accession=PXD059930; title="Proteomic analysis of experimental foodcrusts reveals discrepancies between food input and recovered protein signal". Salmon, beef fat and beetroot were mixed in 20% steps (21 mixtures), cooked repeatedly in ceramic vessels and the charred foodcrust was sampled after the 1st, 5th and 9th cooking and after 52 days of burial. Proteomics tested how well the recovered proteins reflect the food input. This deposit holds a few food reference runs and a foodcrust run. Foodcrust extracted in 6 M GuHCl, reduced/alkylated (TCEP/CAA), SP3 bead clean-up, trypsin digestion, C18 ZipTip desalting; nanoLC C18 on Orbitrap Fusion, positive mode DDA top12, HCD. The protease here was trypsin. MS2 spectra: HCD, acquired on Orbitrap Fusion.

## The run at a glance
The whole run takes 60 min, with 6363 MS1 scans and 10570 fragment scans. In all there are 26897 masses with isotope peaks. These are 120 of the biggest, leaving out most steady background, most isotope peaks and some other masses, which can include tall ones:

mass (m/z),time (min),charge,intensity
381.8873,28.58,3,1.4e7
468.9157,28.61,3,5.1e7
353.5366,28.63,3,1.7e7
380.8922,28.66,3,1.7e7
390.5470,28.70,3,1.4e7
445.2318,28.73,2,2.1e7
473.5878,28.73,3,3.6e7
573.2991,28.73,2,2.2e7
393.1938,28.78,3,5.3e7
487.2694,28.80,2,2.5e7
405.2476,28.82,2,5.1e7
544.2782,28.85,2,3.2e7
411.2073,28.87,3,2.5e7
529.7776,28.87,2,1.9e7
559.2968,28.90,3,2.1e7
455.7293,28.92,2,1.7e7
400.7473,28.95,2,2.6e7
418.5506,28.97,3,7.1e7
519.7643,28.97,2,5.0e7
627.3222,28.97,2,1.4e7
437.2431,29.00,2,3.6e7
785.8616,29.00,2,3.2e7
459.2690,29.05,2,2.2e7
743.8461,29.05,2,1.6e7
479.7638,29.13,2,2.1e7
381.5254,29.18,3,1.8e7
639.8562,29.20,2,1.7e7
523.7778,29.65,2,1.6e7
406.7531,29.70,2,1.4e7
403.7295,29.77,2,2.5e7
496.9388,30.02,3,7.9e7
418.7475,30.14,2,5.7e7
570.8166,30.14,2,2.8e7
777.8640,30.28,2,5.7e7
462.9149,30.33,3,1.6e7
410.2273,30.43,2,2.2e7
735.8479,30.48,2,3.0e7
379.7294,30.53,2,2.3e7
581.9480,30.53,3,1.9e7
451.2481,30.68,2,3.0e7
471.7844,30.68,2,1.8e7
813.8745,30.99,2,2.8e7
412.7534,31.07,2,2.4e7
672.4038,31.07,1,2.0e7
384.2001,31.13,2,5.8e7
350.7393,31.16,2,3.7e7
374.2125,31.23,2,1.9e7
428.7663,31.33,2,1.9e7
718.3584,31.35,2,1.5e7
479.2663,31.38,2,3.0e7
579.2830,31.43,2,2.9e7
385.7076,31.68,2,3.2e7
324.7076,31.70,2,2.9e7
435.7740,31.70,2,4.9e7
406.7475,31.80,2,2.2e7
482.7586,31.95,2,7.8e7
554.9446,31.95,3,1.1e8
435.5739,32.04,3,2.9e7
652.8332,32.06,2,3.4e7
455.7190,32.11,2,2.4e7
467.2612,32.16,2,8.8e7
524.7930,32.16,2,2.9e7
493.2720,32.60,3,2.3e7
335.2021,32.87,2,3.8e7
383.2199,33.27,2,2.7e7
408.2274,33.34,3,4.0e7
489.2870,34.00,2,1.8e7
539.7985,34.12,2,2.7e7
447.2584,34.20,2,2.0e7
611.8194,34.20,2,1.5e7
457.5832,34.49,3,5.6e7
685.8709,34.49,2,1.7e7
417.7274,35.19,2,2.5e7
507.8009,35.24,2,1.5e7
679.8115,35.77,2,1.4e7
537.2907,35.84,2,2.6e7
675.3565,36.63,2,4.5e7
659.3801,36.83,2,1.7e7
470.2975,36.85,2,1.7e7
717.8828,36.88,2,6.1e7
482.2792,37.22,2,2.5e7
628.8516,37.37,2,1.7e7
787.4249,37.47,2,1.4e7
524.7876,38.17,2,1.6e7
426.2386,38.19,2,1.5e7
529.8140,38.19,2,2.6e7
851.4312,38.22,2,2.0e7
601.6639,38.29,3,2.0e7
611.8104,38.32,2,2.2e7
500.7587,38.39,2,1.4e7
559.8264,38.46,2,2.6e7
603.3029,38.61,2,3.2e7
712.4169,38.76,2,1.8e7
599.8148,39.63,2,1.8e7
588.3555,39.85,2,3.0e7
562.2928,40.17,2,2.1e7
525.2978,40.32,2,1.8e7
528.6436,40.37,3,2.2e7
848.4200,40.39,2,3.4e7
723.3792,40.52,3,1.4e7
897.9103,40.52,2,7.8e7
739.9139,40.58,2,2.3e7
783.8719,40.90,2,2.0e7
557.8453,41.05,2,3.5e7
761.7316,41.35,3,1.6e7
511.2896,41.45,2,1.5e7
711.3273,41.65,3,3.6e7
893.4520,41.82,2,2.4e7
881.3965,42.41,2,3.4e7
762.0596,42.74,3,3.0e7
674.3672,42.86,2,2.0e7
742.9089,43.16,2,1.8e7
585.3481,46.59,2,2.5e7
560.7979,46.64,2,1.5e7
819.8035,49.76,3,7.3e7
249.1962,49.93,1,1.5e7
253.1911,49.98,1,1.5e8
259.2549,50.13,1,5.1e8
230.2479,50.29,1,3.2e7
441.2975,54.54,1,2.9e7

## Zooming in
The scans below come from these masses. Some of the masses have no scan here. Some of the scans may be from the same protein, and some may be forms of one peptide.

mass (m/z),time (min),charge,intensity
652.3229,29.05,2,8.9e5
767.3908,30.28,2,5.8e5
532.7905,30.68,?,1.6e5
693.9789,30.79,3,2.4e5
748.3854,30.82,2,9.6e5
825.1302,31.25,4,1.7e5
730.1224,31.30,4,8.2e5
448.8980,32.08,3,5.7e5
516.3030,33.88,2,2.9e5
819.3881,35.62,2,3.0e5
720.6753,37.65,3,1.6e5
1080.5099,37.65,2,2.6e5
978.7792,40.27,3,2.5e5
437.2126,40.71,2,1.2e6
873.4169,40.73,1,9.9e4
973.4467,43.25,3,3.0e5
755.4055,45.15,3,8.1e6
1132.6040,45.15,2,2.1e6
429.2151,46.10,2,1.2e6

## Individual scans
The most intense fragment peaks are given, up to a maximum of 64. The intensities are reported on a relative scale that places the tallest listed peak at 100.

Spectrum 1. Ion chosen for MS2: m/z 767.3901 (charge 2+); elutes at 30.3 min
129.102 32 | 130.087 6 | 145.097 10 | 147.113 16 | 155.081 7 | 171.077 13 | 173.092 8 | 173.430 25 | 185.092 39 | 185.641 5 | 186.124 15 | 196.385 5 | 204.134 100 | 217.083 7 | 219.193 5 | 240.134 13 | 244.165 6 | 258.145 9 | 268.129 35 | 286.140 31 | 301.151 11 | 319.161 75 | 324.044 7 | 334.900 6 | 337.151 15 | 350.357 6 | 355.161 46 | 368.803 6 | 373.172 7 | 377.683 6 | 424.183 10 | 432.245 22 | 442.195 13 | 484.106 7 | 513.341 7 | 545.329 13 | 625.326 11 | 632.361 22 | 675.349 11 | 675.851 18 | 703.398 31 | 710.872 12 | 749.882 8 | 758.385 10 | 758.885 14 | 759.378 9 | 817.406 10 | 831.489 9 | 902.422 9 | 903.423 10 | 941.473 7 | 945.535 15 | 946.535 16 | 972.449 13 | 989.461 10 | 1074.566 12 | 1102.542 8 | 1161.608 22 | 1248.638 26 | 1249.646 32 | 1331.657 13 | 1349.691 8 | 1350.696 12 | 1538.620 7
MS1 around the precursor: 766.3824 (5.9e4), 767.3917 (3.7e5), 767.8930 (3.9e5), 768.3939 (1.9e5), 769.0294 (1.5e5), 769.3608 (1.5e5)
Interpreted peaks: y1 at 147.113 | y2 at 204.134 | y3 at 319.161 | y4 at 432.245 | y5 at 545.329 | y6 at 632.361 | y7 at 703.398 | y8 at 831.489 | y9 at 945.535 | y11 at 1161.608 | y12 at 1248.638 | y13 at 1349.691 | y13^2+ at 675.349 | y14^2+ at 710.872 | b2 at 185.092 | b3 at 286.140 | b4 at 373.172 | b9 at 902.422 | b10 at 989.461 | b11 at 1102.542 | y1-H2O at 129.102 | y1-NH3 at 130.087 | y2-H2O at 186.124 | y3-H2O at 301.151 | b3-H2O at 268.129 | b4-H2O at 355.161 | b5-H2O at 442.195 | a3 at 258.145 | parent-H2O^2+ at 758.385 | parent-NH3^2+ at 758.885 | internal-AT-CO at 145.097 | internal-AT-H2O at 155.081 | internal-AT at 173.092 | internal-SE at 217.083 | b9 13C at 903.423 | y9 13C at 946.535 | y12 13C at 1249.646 | y13 13C at 1350.696
ID: [+42.0106]-AATSSENKASLIDGK, firm, 99%
Protein: Uncharacterized protein (BVRB_2g045600, A0A0J8BES3)

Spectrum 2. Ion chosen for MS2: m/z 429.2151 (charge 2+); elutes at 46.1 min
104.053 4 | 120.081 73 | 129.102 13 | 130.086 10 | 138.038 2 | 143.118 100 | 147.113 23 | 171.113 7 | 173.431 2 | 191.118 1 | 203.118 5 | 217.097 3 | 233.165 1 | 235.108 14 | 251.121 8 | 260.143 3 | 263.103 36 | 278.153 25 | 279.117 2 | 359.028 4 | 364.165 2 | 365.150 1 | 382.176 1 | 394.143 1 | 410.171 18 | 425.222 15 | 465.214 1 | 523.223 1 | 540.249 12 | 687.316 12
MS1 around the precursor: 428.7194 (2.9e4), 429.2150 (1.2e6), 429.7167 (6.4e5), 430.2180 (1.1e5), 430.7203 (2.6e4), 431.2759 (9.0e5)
Interpreted peaks: y1 at 147.113 | y2 at 278.153 | y3 at 425.222 | y4 at 540.249 | y5 at 687.316 | b2 at 171.113 | y1-H2O at 129.102 | y1-NH3 at 130.086 | y2-H2O at 260.143 | y4-NH3 at 523.223 | a2 at 143.118 | internal-FD-CO at 235.108 | internal-FM-CO at 251.121 | internal-FD at 263.103 | internal-FM at 279.117 | internal-DFM at 394.143 | internal-FDF at 410.171 | imm M at 104.053 | imm F at 120.081
ID: GLFDFMK, firm, 99%
Protein: Dehydrin (BVRB_007160, A0A0J8B6M2)

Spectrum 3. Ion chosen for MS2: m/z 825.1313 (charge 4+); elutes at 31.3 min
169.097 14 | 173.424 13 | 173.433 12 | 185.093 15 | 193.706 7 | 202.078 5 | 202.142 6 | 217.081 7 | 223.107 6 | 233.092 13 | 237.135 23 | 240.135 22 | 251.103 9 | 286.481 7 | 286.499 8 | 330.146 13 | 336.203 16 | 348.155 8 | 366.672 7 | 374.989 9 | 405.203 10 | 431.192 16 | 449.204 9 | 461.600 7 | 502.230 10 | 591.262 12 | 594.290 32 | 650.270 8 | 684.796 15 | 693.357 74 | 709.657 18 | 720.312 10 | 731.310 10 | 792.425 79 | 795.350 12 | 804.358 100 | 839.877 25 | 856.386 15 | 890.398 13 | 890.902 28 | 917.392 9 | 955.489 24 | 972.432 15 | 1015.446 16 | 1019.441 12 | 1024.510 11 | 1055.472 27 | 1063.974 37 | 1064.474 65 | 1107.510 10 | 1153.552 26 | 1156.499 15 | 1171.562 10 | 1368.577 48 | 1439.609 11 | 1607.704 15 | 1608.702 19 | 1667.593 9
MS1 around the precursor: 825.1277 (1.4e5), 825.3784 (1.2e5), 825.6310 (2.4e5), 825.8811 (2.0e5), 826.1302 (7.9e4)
Interpreted peaks: y3 at 405.203 | y5 at 591.262 | y7 at 856.386 | y8 at 1019.441 | y9 at 1156.499 | y11 at 1368.577 | y11^2+ at 684.796 | y12 at 1439.609 | y12^2+ at 720.312 | y14 at 1607.704 | y14^2+ at 804.358 | y15^2+ at 839.877 | y16^2+ at 890.398 | y18^2+ at 1015.446 | y19^2+ at 1063.974 | y19^3+ at 709.657 | b2 at 237.135 | b3 at 336.203 | b5 at 594.290 | b6 at 693.357 | b7 at 792.425 | b8 at 955.489 | b10 at 1171.562 | y14-H2O^2+ at 795.350 | y19-NH3^2+ at 1055.472 | b9-H2O at 1024.510 | b10-H2O at 1153.552 | internal-AP at 169.097 | internal-PS at 185.093 | internal-SE at 217.081 | internal-YS-CO at 223.107 | internal-YS-H2O at 233.092 | internal-APA at 240.135 | internal-YS at 251.103 | internal-PSY-H2O at 330.146 | internal-PSY at 348.155 | internal-PSYT at 449.204 | internal-PDHYH at 650.270 | y16^2+ 13C at 890.902 | y19^2+ 13C at 1064.474 | y14 13C at 1608.702
ID: VHVEEVVYSEPSYTAPAAPDHYHQGEEEK, firm, 99%
Protein: Dehydrin (BVRB_007160, A0A0J8B6M2)

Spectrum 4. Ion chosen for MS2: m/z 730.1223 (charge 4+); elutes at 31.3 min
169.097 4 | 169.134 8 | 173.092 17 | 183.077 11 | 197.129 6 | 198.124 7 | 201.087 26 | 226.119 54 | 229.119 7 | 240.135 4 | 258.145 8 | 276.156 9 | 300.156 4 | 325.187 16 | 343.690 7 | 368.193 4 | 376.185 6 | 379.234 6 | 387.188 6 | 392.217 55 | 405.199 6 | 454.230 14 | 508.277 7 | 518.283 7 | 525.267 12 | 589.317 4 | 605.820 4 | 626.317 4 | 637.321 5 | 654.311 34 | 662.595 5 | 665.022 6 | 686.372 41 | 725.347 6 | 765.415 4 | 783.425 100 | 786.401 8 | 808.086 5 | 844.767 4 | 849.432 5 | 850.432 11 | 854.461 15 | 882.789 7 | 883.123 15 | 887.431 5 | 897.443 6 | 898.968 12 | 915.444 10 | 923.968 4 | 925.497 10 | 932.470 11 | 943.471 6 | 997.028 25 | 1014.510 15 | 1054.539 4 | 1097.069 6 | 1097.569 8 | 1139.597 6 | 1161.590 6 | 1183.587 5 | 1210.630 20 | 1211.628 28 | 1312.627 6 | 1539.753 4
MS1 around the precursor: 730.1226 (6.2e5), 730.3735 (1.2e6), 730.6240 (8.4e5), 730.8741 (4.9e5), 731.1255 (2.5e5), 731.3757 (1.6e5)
Interpreted peaks: y2 at 276.156 | y3 at 405.199 | y4 at 518.283 | y5 at 589.317 | y6 at 686.372 | y6^2+ at 343.690 | y7 at 783.425 | y7^2+ at 392.217 | y8 at 854.461 | y9 at 925.497 | y10 at 1054.539 | y11 at 1183.587 | y12 at 1312.627 | y15^2+ at 849.432 | y16^2+ at 898.968 | y18^2+ at 997.028 | y18^3+ at 665.022 | y20^2+ at 1097.069 | y21^2+ at 1161.590 | y23^3+ at 850.432 | y24^3+ at 882.789 | b2 at 201.087 | b7 at 725.347 | b17^2+ at 932.470 | y2-H2O at 258.145 | y3-H2O at 387.188 | y7-H2O at 765.415 | b2-H2O at 183.077 | a2 at 173.092 | internal-AP at 169.097 | internal-PV-CO at 169.134 | internal-PV at 197.129 | internal-PQ-CO at 198.124 | internal-PQ at 226.119 | internal-VE at 229.119 | internal-AAP at 240.135 | internal-VEA at 300.156 | internal-PQV at 325.187 | internal-AAPQ at 368.193 | internal-PPAI at 379.234 | internal-PQVE at 454.230 | internal-PPAIE at 508.277 | internal-PQVEA at 525.267 | internal-PPAIEE at 637.321 | internal-PQVEAE at 654.311 | y24^3+ 13C at 883.123 | y20^2+ 13C at 1097.569
ID: EAAPQVEAEPVVEKKEEEAAPPAIEEK, firm, 99%
Protein: RS2 protein (Rs2, Q9FNT2)

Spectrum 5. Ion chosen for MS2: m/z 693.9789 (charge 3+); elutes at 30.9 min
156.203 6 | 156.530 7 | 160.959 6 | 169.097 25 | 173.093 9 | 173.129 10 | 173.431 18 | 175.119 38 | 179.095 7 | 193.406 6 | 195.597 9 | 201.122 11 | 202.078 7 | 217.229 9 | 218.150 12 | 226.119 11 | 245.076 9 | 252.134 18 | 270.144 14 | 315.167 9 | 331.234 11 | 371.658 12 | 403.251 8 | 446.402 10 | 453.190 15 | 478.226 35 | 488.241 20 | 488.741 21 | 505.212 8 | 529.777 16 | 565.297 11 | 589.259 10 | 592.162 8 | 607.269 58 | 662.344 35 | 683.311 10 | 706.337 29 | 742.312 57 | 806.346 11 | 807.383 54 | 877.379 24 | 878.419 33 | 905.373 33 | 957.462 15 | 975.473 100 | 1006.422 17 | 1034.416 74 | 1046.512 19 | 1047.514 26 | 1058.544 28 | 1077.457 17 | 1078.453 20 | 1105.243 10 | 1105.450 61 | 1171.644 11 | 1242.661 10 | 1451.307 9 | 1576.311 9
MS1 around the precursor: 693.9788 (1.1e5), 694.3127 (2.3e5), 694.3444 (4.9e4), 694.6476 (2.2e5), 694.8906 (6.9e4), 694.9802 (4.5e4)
Interpreted peaks: y1 at 175.119 | y4 at 478.226 | y5 at 607.269 | y6 at 706.337 | y7 at 807.383 | y8 at 878.419 | y9 at 975.473 | y9^2+ at 488.241 | y10 at 1046.512 | b6 at 742.312 | b6^2+ at 371.658 | b7 at 905.373 | b7^2+ at 453.190 | b8 at 1034.416 | b9 at 1105.450 | y5-H2O at 589.259 | y9-H2O at 957.462 | a7 at 877.379 | a8 at 1006.422 | a9 at 1077.457 | internal-AP at 169.097 | internal-AT at 173.093 | internal-TV-CO at 173.129 | internal-TV at 201.122 | internal-DE at 245.076 | internal-PAT-H2O at 252.134 | internal-PAT at 270.144 | y9^2+ 13C at 488.741 | a9 13C at 1078.453
ID: [+42.0106]-ADERNNYEAPATVESTDR, firm, 99%
Protein: Dehydrin (BVRB_007160, A0A0J8B6M2)

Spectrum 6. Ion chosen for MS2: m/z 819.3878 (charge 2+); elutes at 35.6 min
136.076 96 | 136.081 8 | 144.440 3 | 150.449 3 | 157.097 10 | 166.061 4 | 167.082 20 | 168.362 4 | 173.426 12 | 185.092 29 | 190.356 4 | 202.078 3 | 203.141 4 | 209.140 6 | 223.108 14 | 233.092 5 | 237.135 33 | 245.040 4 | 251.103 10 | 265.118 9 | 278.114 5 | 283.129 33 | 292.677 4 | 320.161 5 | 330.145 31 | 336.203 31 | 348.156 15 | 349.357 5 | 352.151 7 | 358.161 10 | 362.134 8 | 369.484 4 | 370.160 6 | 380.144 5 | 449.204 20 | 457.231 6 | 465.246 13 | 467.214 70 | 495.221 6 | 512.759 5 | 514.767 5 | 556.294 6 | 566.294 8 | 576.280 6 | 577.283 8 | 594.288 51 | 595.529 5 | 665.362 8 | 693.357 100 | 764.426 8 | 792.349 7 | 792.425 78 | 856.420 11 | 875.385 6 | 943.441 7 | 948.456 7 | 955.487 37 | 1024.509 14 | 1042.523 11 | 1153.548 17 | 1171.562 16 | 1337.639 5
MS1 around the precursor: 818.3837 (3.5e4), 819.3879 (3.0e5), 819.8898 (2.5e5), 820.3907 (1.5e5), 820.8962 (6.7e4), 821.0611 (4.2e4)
Relative to scan 3, the neutral mass is about 1659.74 Da lighter. The peaks in common include scan 3's b2, b3, b5, b6, b7, b8 and b10.
Interpreted peaks: y2 at 283.129 | y3 at 370.160 | y4 at 467.214 | b2 at 237.135 | b3 at 336.203 | b4 at 465.246 | b5 at 594.288 | b6 at 693.357 | b7 at 792.425 | b8 at 955.487 | b9 at 1042.523 | b10 at 1171.562 | y2-H2O at 265.118 | y3-H2O at 352.151 | y4-H2O at 449.204 | b5-H2O at 576.280 | b9-H2O at 1024.509 | b9-H2O^2+ at 512.759 | b10-H2O at 1153.548 | b10-H2O^2+ at 577.283 | b12-H2O at 1337.639 | a2 at 209.140 | a5 at 566.294 | a6 at 665.362 | a7 at 764.426 | internal-PS-CO at 157.097 | internal-PS-H2O at 167.082 | internal-PS at 185.092 | internal-YS-CO at 223.108 | internal-YS-H2O at 233.092 | internal-YS at 251.103 | internal-PSY-H2O at 330.145 | internal-PSY at 348.156 | internal-VEE at 358.161 | internal-YSE-H2O at 362.134 | internal-YSE at 380.144 | internal-VEEV at 457.231 | internal-HVEE at 495.221 | imm Y at 136.076
ID: VHVEEVVYSEPSYT, firm, 99%
Protein: Dehydrin (BVRB_007160, A0A0J8B6M2)

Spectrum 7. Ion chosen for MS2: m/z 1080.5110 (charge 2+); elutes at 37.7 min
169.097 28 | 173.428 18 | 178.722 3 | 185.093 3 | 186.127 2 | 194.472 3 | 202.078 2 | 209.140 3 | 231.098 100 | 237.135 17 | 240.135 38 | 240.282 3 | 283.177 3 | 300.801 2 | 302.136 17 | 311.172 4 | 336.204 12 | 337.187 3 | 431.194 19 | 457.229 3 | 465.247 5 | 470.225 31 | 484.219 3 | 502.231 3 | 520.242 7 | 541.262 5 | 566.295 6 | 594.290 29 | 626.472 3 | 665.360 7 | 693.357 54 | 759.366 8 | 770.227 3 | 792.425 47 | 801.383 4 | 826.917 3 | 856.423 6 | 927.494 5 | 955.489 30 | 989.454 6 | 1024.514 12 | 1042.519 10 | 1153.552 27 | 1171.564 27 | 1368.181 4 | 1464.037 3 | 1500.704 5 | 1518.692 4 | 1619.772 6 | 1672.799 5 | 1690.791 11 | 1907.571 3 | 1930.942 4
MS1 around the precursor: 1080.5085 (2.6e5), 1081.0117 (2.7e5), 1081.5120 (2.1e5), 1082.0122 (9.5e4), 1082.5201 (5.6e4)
Compared with scan 6, the neutral mass is about 522.25 Da heavier. Shared peaks include scan 6's b3, b4, b5, b6, b7, b8, b9 and b10. Moved by the same mass: that scan's y4 to 989.454 (y10 here).
Interpreted peaks: y2 at 231.098 | y3 at 302.136 | y5 at 470.225 | y6 at 541.262 | y10 at 989.454 | b2 at 237.135 | b3 at 336.204 | b4 at 465.247 | b5 at 594.290 | b6 at 693.357 | b7 at 792.425 | b8 at 955.489 | b9 at 1042.519 | b10 at 1171.564 | b14 at 1619.772 | b15 at 1690.791 | b9-H2O at 1024.514 | b10-H2O at 1153.552 | b13-H2O at 1500.704 | b14-H2O^2+ at 801.383 | b15-H2O at 1672.799 | a2 at 209.140 | a5 at 566.295 | a6 at 665.360 | a8 at 927.494 | internal-AP at 169.097 | internal-PS at 185.093 | internal-APA at 240.135 | internal-APAA at 311.172 | internal-PAAP at 337.187 | internal-VEEV at 457.229 | internal-PSYTA at 520.242
ID: VHVEEVVYSEPSYTAPAAPD, firm, 99%
Protein: Dehydrin (BVRB_007160, A0A0J8B6M2)

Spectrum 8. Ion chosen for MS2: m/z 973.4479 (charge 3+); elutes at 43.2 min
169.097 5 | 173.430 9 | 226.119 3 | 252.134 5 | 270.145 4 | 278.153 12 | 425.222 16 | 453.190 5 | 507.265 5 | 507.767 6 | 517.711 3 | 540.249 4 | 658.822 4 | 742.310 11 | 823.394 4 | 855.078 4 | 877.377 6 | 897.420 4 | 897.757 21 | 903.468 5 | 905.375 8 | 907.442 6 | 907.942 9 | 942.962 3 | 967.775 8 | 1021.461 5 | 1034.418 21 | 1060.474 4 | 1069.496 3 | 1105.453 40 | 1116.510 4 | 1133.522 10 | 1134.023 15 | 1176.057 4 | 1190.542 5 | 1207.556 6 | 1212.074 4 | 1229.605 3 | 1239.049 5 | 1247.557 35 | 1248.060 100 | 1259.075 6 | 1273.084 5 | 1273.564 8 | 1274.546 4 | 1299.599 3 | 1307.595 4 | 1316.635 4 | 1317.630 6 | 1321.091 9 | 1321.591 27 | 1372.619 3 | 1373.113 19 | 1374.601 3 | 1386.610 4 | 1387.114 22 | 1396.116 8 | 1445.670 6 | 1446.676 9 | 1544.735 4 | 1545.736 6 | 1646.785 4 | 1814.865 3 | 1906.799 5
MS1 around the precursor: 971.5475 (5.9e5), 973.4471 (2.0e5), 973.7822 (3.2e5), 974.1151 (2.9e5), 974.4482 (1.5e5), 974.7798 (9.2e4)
Against scan 5, the neutral mass is about 838.41 Da heavier. Recurring here: that scan's b6, b7, b7^2+, b8 and b9. Shifted by that mass, divided by the ion's charge: scan 5's y4 to 1316.635 (y11 here), y5 to 1445.670 (y12 here), y6 to 1544.735 (y13 here), y9^2+ to 907.442 (y16^2+ here).
Interpreted peaks: y2 at 278.153 | y3 at 425.222 | y4 at 540.249 | y8^2+ at 507.265 | y10 at 1229.605 | y11 at 1316.635 | y11^2+ at 658.822 | y12 at 1445.670 | y13 at 1544.735 | y14^2+ at 823.394 | y16^2+ at 907.442 | y17^2+ at 942.962 | y23^3+ at 897.420 | b6 at 742.310 | b7 at 905.375 | b7^2+ at 453.190 | b8 at 1034.418 | b8^2+ at 517.711 | b9 at 1105.453 | b12 at 1374.601 | b20^2+ at 1116.510 | b22^2+ at 1247.557 | b23^2+ at 1321.091 | b24^2+ at 1386.610 | y11-NH3 at 1299.599 | b22-NH3^2+ at 1239.049 | a7 at 877.377 | parent-NH3^3+ at 967.775 | internal-PAT-H2O at 252.134 | internal-PAT at 270.145 | y8^2+ 13C at 507.767 | y16^2+ 13C at 907.942 | b22^2+ 13C at 1248.060 | y11 13C at 1317.630 | b23^2+ 13C at 1321.591 | y12 13C at 1446.676 | y13 13C at 1545.736
ID: [+42.0106]-ADERNNYEAPATVESTDRGLFDFMK, firm, 99%
Protein: Dehydrin (BVRB_007160, A0A0J8B6M2)

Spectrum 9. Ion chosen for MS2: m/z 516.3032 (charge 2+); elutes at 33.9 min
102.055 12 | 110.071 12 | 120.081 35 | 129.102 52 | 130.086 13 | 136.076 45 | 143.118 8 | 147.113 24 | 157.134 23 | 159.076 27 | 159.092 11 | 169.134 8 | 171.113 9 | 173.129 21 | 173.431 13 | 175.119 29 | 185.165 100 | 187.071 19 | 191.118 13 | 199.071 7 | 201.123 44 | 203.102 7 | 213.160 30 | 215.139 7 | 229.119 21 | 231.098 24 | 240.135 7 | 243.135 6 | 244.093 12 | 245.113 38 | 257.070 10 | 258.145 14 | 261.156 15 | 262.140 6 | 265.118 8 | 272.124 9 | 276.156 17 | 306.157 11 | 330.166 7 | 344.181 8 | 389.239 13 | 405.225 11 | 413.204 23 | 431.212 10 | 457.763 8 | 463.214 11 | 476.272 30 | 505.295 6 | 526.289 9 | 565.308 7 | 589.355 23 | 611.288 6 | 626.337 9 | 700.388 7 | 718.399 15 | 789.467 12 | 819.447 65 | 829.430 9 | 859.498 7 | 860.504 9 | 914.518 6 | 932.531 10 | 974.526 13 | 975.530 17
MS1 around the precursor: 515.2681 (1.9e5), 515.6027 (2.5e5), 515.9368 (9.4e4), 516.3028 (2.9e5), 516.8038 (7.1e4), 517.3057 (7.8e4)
Interpreted peaks: y1 at 147.113 | y2 at 276.156 | y3 at 389.239 | y4 at 476.272 | y5 at 589.355 | y6 at 718.399 | y7 at 819.447 | y8 at 932.531 | b2 at 213.160 | y1-H2O at 129.102 | y1-NH3 at 130.086 | y2-H2O at 258.145 | y6-H2O at 700.388 | y8-H2O at 914.518 | y8-H2O^2+ at 457.763 | a2 at 185.165 | internal-EIS at 330.166 | internal-LTE at 344.181 | internal-TEIS at 431.212 | imm E at 102.055
ID: VLTEISIEK, firm, 99%
Protein: Uncharacterized protein (BVRB_2g045600, A0A0J8BES3)

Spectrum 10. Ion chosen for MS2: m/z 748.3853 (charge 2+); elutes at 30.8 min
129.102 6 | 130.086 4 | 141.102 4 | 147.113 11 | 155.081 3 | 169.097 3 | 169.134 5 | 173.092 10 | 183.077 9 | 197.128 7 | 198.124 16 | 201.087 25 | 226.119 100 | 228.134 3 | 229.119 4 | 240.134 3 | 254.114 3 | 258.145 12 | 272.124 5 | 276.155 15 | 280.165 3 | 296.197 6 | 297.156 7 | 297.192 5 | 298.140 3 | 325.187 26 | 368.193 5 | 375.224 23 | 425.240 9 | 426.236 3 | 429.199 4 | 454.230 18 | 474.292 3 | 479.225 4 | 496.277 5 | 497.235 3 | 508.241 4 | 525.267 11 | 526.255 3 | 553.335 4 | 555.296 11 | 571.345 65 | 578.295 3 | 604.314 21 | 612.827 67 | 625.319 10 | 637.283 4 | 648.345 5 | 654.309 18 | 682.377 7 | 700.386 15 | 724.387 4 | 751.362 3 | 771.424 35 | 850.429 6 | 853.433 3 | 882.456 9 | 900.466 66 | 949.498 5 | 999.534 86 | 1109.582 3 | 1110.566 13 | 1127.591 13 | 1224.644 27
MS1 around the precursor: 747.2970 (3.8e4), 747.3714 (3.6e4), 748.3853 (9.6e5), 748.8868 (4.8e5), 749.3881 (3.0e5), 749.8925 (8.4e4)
Interpreted peaks: y1 at 147.113 | y2 at 276.155 | y3 at 375.224 | y4 at 474.292 | y5 at 571.345 | y6 at 700.386 | y7 at 771.424 | y8 at 900.466 | y9 at 999.534 | y10 at 1127.591 | y11 at 1224.644 | y11^2+ at 612.827 | y12^2+ at 648.345 | b2 at 201.087 | b3 at 272.124 | b5 at 497.235 | y1-H2O at 129.102 | y1-NH3 at 130.086 | y2-H2O at 258.145 | y5-H2O at 553.335 | y6-H2O at 682.377 | y8-H2O at 882.456 | y10-H2O at 1109.582 | y10-NH3 at 1110.566 | y10-H2O^2+ at 555.296 | y11-NH3^2+ at 604.314 | b2-H2O at 183.077 | b3-H2O at 254.114 | b5-H2O at 479.225 | b6-H2O at 578.295 | a2 at 173.092 | internal-AP-CO at 141.102 | internal-AP at 169.097 | internal-PV-CO at 169.134 | internal-PV at 197.128 | internal-PQ-CO at 198.124 | internal-PQ at 226.119 | internal-QV at 228.134 | internal-VE at 229.119 | internal-AAP at 240.134 | internal-PVV at 296.197 | internal-APQ at 297.156 | internal-AEP at 298.140 | internal-PQV at 325.187 | internal-AAPQ at 368.193 | internal-EPVV at 425.240 | internal-VEAE at 429.199 | internal-PQVE at 454.230 | internal-PQVEA at 525.267 | internal-PQVEAE at 654.309
ID: EAAPQVEAEPVVEK, firm, 99%
Protein: RS2 protein (Rs2, Q9FNT2)

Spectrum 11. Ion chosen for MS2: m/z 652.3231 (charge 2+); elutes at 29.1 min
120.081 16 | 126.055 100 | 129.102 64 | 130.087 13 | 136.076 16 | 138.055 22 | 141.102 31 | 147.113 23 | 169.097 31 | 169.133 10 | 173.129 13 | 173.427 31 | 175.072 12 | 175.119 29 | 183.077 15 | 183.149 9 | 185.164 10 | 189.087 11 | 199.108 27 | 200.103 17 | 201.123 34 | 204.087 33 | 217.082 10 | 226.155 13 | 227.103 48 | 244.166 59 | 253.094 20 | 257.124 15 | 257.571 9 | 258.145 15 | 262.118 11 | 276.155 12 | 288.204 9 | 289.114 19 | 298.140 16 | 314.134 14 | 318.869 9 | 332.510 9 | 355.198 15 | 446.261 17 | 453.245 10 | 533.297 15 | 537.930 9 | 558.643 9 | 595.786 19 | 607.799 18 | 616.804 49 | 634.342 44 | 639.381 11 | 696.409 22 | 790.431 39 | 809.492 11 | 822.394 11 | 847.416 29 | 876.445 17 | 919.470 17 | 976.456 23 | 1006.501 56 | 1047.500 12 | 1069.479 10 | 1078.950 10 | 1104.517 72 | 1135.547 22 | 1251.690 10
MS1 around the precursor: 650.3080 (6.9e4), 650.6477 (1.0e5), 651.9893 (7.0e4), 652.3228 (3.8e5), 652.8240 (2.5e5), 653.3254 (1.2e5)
Interpreted peaks: y1 at 147.113 | y2 at 276.155 | y4 at 446.261 | y5 at 533.297 | y6 at 634.342 | y8 at 790.431 | y9 at 919.470 | y10 at 1006.501 | y11 at 1135.547 | y12^2+ at 616.804 | b2 at 169.097 | b3 at 298.140 | y1-H2O at 129.102 | y1-NH3 at 130.087 | y2-H2O at 258.145 | y12-H2O^2+ at 607.799 | a2 at 141.102 | internal-PES at 314.134
ID: APESEGVTSGIEK, firm, 99%
Protein: Dehydrin (BVRB_007160, A0A0J8B6M2)

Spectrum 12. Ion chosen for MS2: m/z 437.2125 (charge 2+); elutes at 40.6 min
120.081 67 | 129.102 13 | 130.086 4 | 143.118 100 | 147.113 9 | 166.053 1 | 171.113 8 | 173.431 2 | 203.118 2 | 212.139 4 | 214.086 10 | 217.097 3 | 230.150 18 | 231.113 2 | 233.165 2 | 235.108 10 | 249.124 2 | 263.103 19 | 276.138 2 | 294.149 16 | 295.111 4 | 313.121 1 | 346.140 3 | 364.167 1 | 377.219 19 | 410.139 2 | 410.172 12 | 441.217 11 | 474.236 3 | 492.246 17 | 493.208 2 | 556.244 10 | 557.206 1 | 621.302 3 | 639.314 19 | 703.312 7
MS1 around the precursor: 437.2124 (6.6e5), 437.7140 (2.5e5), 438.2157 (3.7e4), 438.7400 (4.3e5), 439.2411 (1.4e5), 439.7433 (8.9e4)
Relative to scan 2, the neutral mass is about 15.99 Da heavier. Recurring here: that scan's b2 and y1. Moved by the same mass: scan 2's y2 to 294.149, y3 to 441.217, y4 to 556.244, y5 to 703.312.
Interpreted peaks: y1 at 147.113 | y2 at 294.149 | y3 at 441.217 | y4 at 556.244 | y5 at 703.312 | b2 at 171.113 | y1-H2O at 129.102 | y1-NH3 at 130.086 | y2-CH4SO at 230.150 | y2-H2O at 276.138 | y3-CH4SO at 377.219 | y4-CH4SO at 492.246 | y5-CH4SO at 639.314 | a2 at 143.118 | internal-FD-CO at 235.108 | internal-FD at 263.103 | internal-FM[+15.9949] at 295.111 | internal-DFM[+15.9949] at 410.139 | internal-FDF at 410.172 | internal-FDFM[+15.9949] at 557.206 | imm F at 120.081
ID: GLFDFM[+15.9949]K, firm, 99%
Protein: Dehydrin (BVRB_007160, A0A0J8B6M2)

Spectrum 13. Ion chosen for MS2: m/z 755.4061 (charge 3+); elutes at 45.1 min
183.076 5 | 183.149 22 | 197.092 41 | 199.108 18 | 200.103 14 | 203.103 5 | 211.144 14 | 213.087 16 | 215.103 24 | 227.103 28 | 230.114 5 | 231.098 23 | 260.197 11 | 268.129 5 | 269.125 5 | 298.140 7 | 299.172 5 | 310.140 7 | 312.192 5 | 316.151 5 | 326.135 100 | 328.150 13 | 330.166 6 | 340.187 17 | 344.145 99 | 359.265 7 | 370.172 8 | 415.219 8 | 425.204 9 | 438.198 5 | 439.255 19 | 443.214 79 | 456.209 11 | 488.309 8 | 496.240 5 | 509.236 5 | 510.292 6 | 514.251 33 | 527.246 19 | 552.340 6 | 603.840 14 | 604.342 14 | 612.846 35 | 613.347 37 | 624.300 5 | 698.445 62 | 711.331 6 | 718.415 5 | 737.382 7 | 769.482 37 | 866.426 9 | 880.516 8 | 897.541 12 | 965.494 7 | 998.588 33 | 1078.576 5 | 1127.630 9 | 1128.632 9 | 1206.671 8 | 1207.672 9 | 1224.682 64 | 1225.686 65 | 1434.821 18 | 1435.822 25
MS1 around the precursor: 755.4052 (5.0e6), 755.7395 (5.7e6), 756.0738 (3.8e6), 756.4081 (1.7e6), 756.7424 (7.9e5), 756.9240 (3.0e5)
Interpreted peaks: y2 at 260.197 | y3 at 359.265 | y4 at 488.309 | y6 at 698.445 | y7 at 769.482 | y8 at 897.541 | y9 at 998.588 | y10 at 1127.630 | y11 at 1224.682 | y11^2+ at 612.846 | y13 at 1434.821 | b2 at 215.103 | b3 at 344.145 | b4 at 443.214 | b5 at 514.251 | y8-NH3 at 880.516 | y11-H2O at 1206.671 | y11-H2O^2+ at 603.840 | b2-H2O at 197.092 | b3-H2O at 326.135 | b4-H2O at 425.204 | b5-H2O at 496.240 | b6-H2O at 624.300 | b7-H2O at 711.331 | a3 at 316.151 | a4 at 415.219 | internal-PL-CO at 183.149 | internal-TP at 199.108 | internal-AQ at 200.103 | internal-TE-CO at 203.103 | internal-PL at 211.144 | internal-TE-H2O at 213.087 | internal-PE at 227.103 | internal-TQ at 230.114 | internal-TE at 231.098 | internal-VAQ at 299.172 | internal-PET-H2O at 310.140 | internal-TPL at 312.192 | internal-PET at 328.150 | internal-TEV at 330.166 | internal-LPE at 340.187 | internal-PIEV at 439.255 | internal-PETQ at 456.209 | internal-PETQA at 527.246 | internal-PIEVI at 552.340 | y11-H2O^2+ 13C at 604.342 | y11^2+ 13C at 613.347 | y10 13C at 1128.632 | y11-H2O 13C at 1207.672 | y11 13C at 1225.686 | y13 13C at 1435.822
ID: [+42.0106]-ATEVAQSTPLPETQAPIEVIK, firm, 99%
Protein: RS2 protein (Rs2, Q9FNT2)

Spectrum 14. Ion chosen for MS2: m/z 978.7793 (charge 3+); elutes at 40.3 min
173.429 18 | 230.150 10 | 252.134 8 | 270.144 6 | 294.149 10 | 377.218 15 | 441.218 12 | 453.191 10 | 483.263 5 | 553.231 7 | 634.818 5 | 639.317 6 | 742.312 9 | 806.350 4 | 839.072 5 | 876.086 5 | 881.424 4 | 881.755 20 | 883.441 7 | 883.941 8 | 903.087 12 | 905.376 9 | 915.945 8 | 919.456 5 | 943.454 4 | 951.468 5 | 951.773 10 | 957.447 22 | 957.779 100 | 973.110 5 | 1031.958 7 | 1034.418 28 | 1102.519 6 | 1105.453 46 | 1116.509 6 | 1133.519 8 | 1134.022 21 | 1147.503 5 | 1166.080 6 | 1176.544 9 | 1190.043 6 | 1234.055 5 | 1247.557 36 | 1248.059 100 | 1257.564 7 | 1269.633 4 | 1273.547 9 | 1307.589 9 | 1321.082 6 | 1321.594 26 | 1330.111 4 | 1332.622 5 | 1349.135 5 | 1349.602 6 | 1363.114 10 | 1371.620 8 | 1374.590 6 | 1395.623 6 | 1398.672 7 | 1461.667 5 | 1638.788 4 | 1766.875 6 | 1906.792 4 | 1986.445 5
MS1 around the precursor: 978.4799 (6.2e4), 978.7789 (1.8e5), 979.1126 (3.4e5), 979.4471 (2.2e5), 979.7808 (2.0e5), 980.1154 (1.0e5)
Relative to scan 8, the neutral mass is about 15.99 Da heavier. The peaks in common include that scan's b7, b7^2+, b8, b9, b12, b20^2+, b22^2+ and b23^2+. Shifted by that mass: scan 8's y2 to 294.149, y3 to 441.218, y11 to 1332.622, y12 to 1461.667.
Interpreted peaks: y2 at 294.149 | y3 at 441.218 | y11 at 1332.622 | y12 at 1461.667 | b6 at 742.312 | b7 at 905.376 | b7^2+ at 453.191 | b8 at 1034.418 | b9 at 1105.453 | b9^2+ at 553.231 | b11 at 1273.547 | b12 at 1374.590 | b20^2+ at 1116.509 | b21^2+ at 1190.043 | b22^2+ at 1247.557 | b23^2+ at 1321.082 | y2-CH4SO at 230.150 | y3-CH4SO at 377.218 | y5-CH4SO at 639.317 | parent-CH4SO^3+ at 957.447 | parent-NH3^3+ at 973.110 | internal-PAT-H2O at 252.134 | internal-PAT at 270.144 | b22^2+ 13C at 1248.059
ID: [+42.0106]-ADERNNYEAPATVESTDRGLFDFM[+15.9949]K, firm, 99%
Protein: Dehydrin (BVRB_007160, A0A0J8B6M2)

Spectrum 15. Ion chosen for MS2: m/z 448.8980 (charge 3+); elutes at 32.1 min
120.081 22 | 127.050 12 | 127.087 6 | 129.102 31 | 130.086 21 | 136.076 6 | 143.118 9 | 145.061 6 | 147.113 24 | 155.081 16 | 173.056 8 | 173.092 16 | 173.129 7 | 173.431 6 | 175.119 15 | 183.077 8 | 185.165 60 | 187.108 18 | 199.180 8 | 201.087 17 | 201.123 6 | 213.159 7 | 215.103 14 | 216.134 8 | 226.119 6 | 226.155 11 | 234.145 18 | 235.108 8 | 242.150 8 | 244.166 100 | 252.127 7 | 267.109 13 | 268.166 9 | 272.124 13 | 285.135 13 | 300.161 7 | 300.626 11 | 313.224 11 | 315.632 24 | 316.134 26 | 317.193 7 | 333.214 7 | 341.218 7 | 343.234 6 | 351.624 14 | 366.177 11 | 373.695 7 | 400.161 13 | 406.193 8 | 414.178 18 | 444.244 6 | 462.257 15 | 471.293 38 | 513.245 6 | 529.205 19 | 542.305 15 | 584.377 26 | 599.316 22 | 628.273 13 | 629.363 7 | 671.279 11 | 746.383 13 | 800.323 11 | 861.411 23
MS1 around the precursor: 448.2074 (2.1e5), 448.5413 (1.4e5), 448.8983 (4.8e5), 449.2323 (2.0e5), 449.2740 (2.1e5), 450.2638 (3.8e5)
Interpreted peaks: y1 at 147.113 | y2 at 234.145 | y3 at 333.214 | y4 at 462.257 | y5 at 599.316 | y5^2+ at 300.161 | y6^2+ at 373.695 | y7 at 861.411 | b2 at 213.159 | y1-H2O at 129.102 | y1-NH3 at 130.086 | y2-H2O at 216.134 | y4-H2O at 444.244 | a2 at 185.165 | internal-VGD at 272.124 | internal-HEV at 366.177 | internal-DFH at 400.161 | internal-FHE at 414.178 | internal-FHEV at 513.245 | internal-DFHE at 529.205 | imm F at 120.081
ID: LVGDVDFHEVSK, firm, 99%
Protein: Uncharacterized protein (BVRB_2g045600, A0A0J8BES3)

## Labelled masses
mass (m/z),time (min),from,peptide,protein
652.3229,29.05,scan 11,APESEGVTSGIEK,Dehydrin (A0A0J8B6M2)
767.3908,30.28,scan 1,[+42.0106]-AATSSENKASLIDGK,Uncharacterized protein (A0A0J8BES3)
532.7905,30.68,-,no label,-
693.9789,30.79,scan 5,[+42.0106]-ADERNNYEAPATVESTDR,Dehydrin (A0A0J8B6M2)
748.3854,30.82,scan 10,EAAPQVEAEPVVEK,Rs2
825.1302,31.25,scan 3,VHVEEVVYSEPSYTAPAAPDHYHQGEEEK,Dehydrin (A0A0J8B6M2)
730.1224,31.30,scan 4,EAAPQVEAEPVVEKKEEEAAPPAIEEK,Rs2
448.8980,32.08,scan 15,LVGDVDFHEVSK,Uncharacterized protein (A0A0J8BES3)
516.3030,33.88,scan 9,VLTEISIEK,Uncharacterized protein (A0A0J8BES3)
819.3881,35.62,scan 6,VHVEEVVYSEPSYT,Dehydrin (A0A0J8B6M2)
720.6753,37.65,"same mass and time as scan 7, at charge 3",VHVEEVVYSEPSYTAPAAPD,Dehydrin (A0A0J8B6M2)
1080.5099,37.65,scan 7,VHVEEVVYSEPSYTAPAAPD,Dehydrin (A0A0J8B6M2)
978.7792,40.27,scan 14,[+42.0106]-ADERNNYEAPATVESTDRGLFDFM[+15.9949]K,Dehydrin (A0A0J8B6M2)
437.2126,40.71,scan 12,GLFDFM[+15.9949]K,Dehydrin (A0A0J8B6M2)
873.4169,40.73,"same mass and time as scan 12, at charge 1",GLFDFM[+15.9949]K,Dehydrin (A0A0J8B6M2)
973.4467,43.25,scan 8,[+42.0106]-ADERNNYEAPATVESTDRGLFDFMK,Dehydrin (A0A0J8B6M2)
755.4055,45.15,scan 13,[+42.0106]-ATEVAQSTPLPETQAPIEVIK,Rs2
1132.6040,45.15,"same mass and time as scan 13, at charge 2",[+42.0106]-ATEVAQSTPLPETQAPIEVIK,Rs2
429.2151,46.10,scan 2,GLFDFMK,Dehydrin (A0A0J8B6M2)

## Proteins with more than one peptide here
- Scans 1, 9 and 15: 3 peptides of Uncharacterized protein (BVRB_2g045600, A0A0J8BES3). These scans cover residues 2-16, 117-125 and 255-266 of its 300 residues.
- Scans 2, 3, 5, 6, 7, 8, 11, 12 and 14: 7 peptides of Dehydrin (BVRB_007160, A0A0J8B6M2). These scans cover residues 2-26, 35-47 and 134-162 of its 235 residues.
- Scans 4, 10 and 13: 3 peptides of RS2 protein (Rs2, Q9FNT2). These scans cover residues 2-22 and 79-105 of its 158 residues.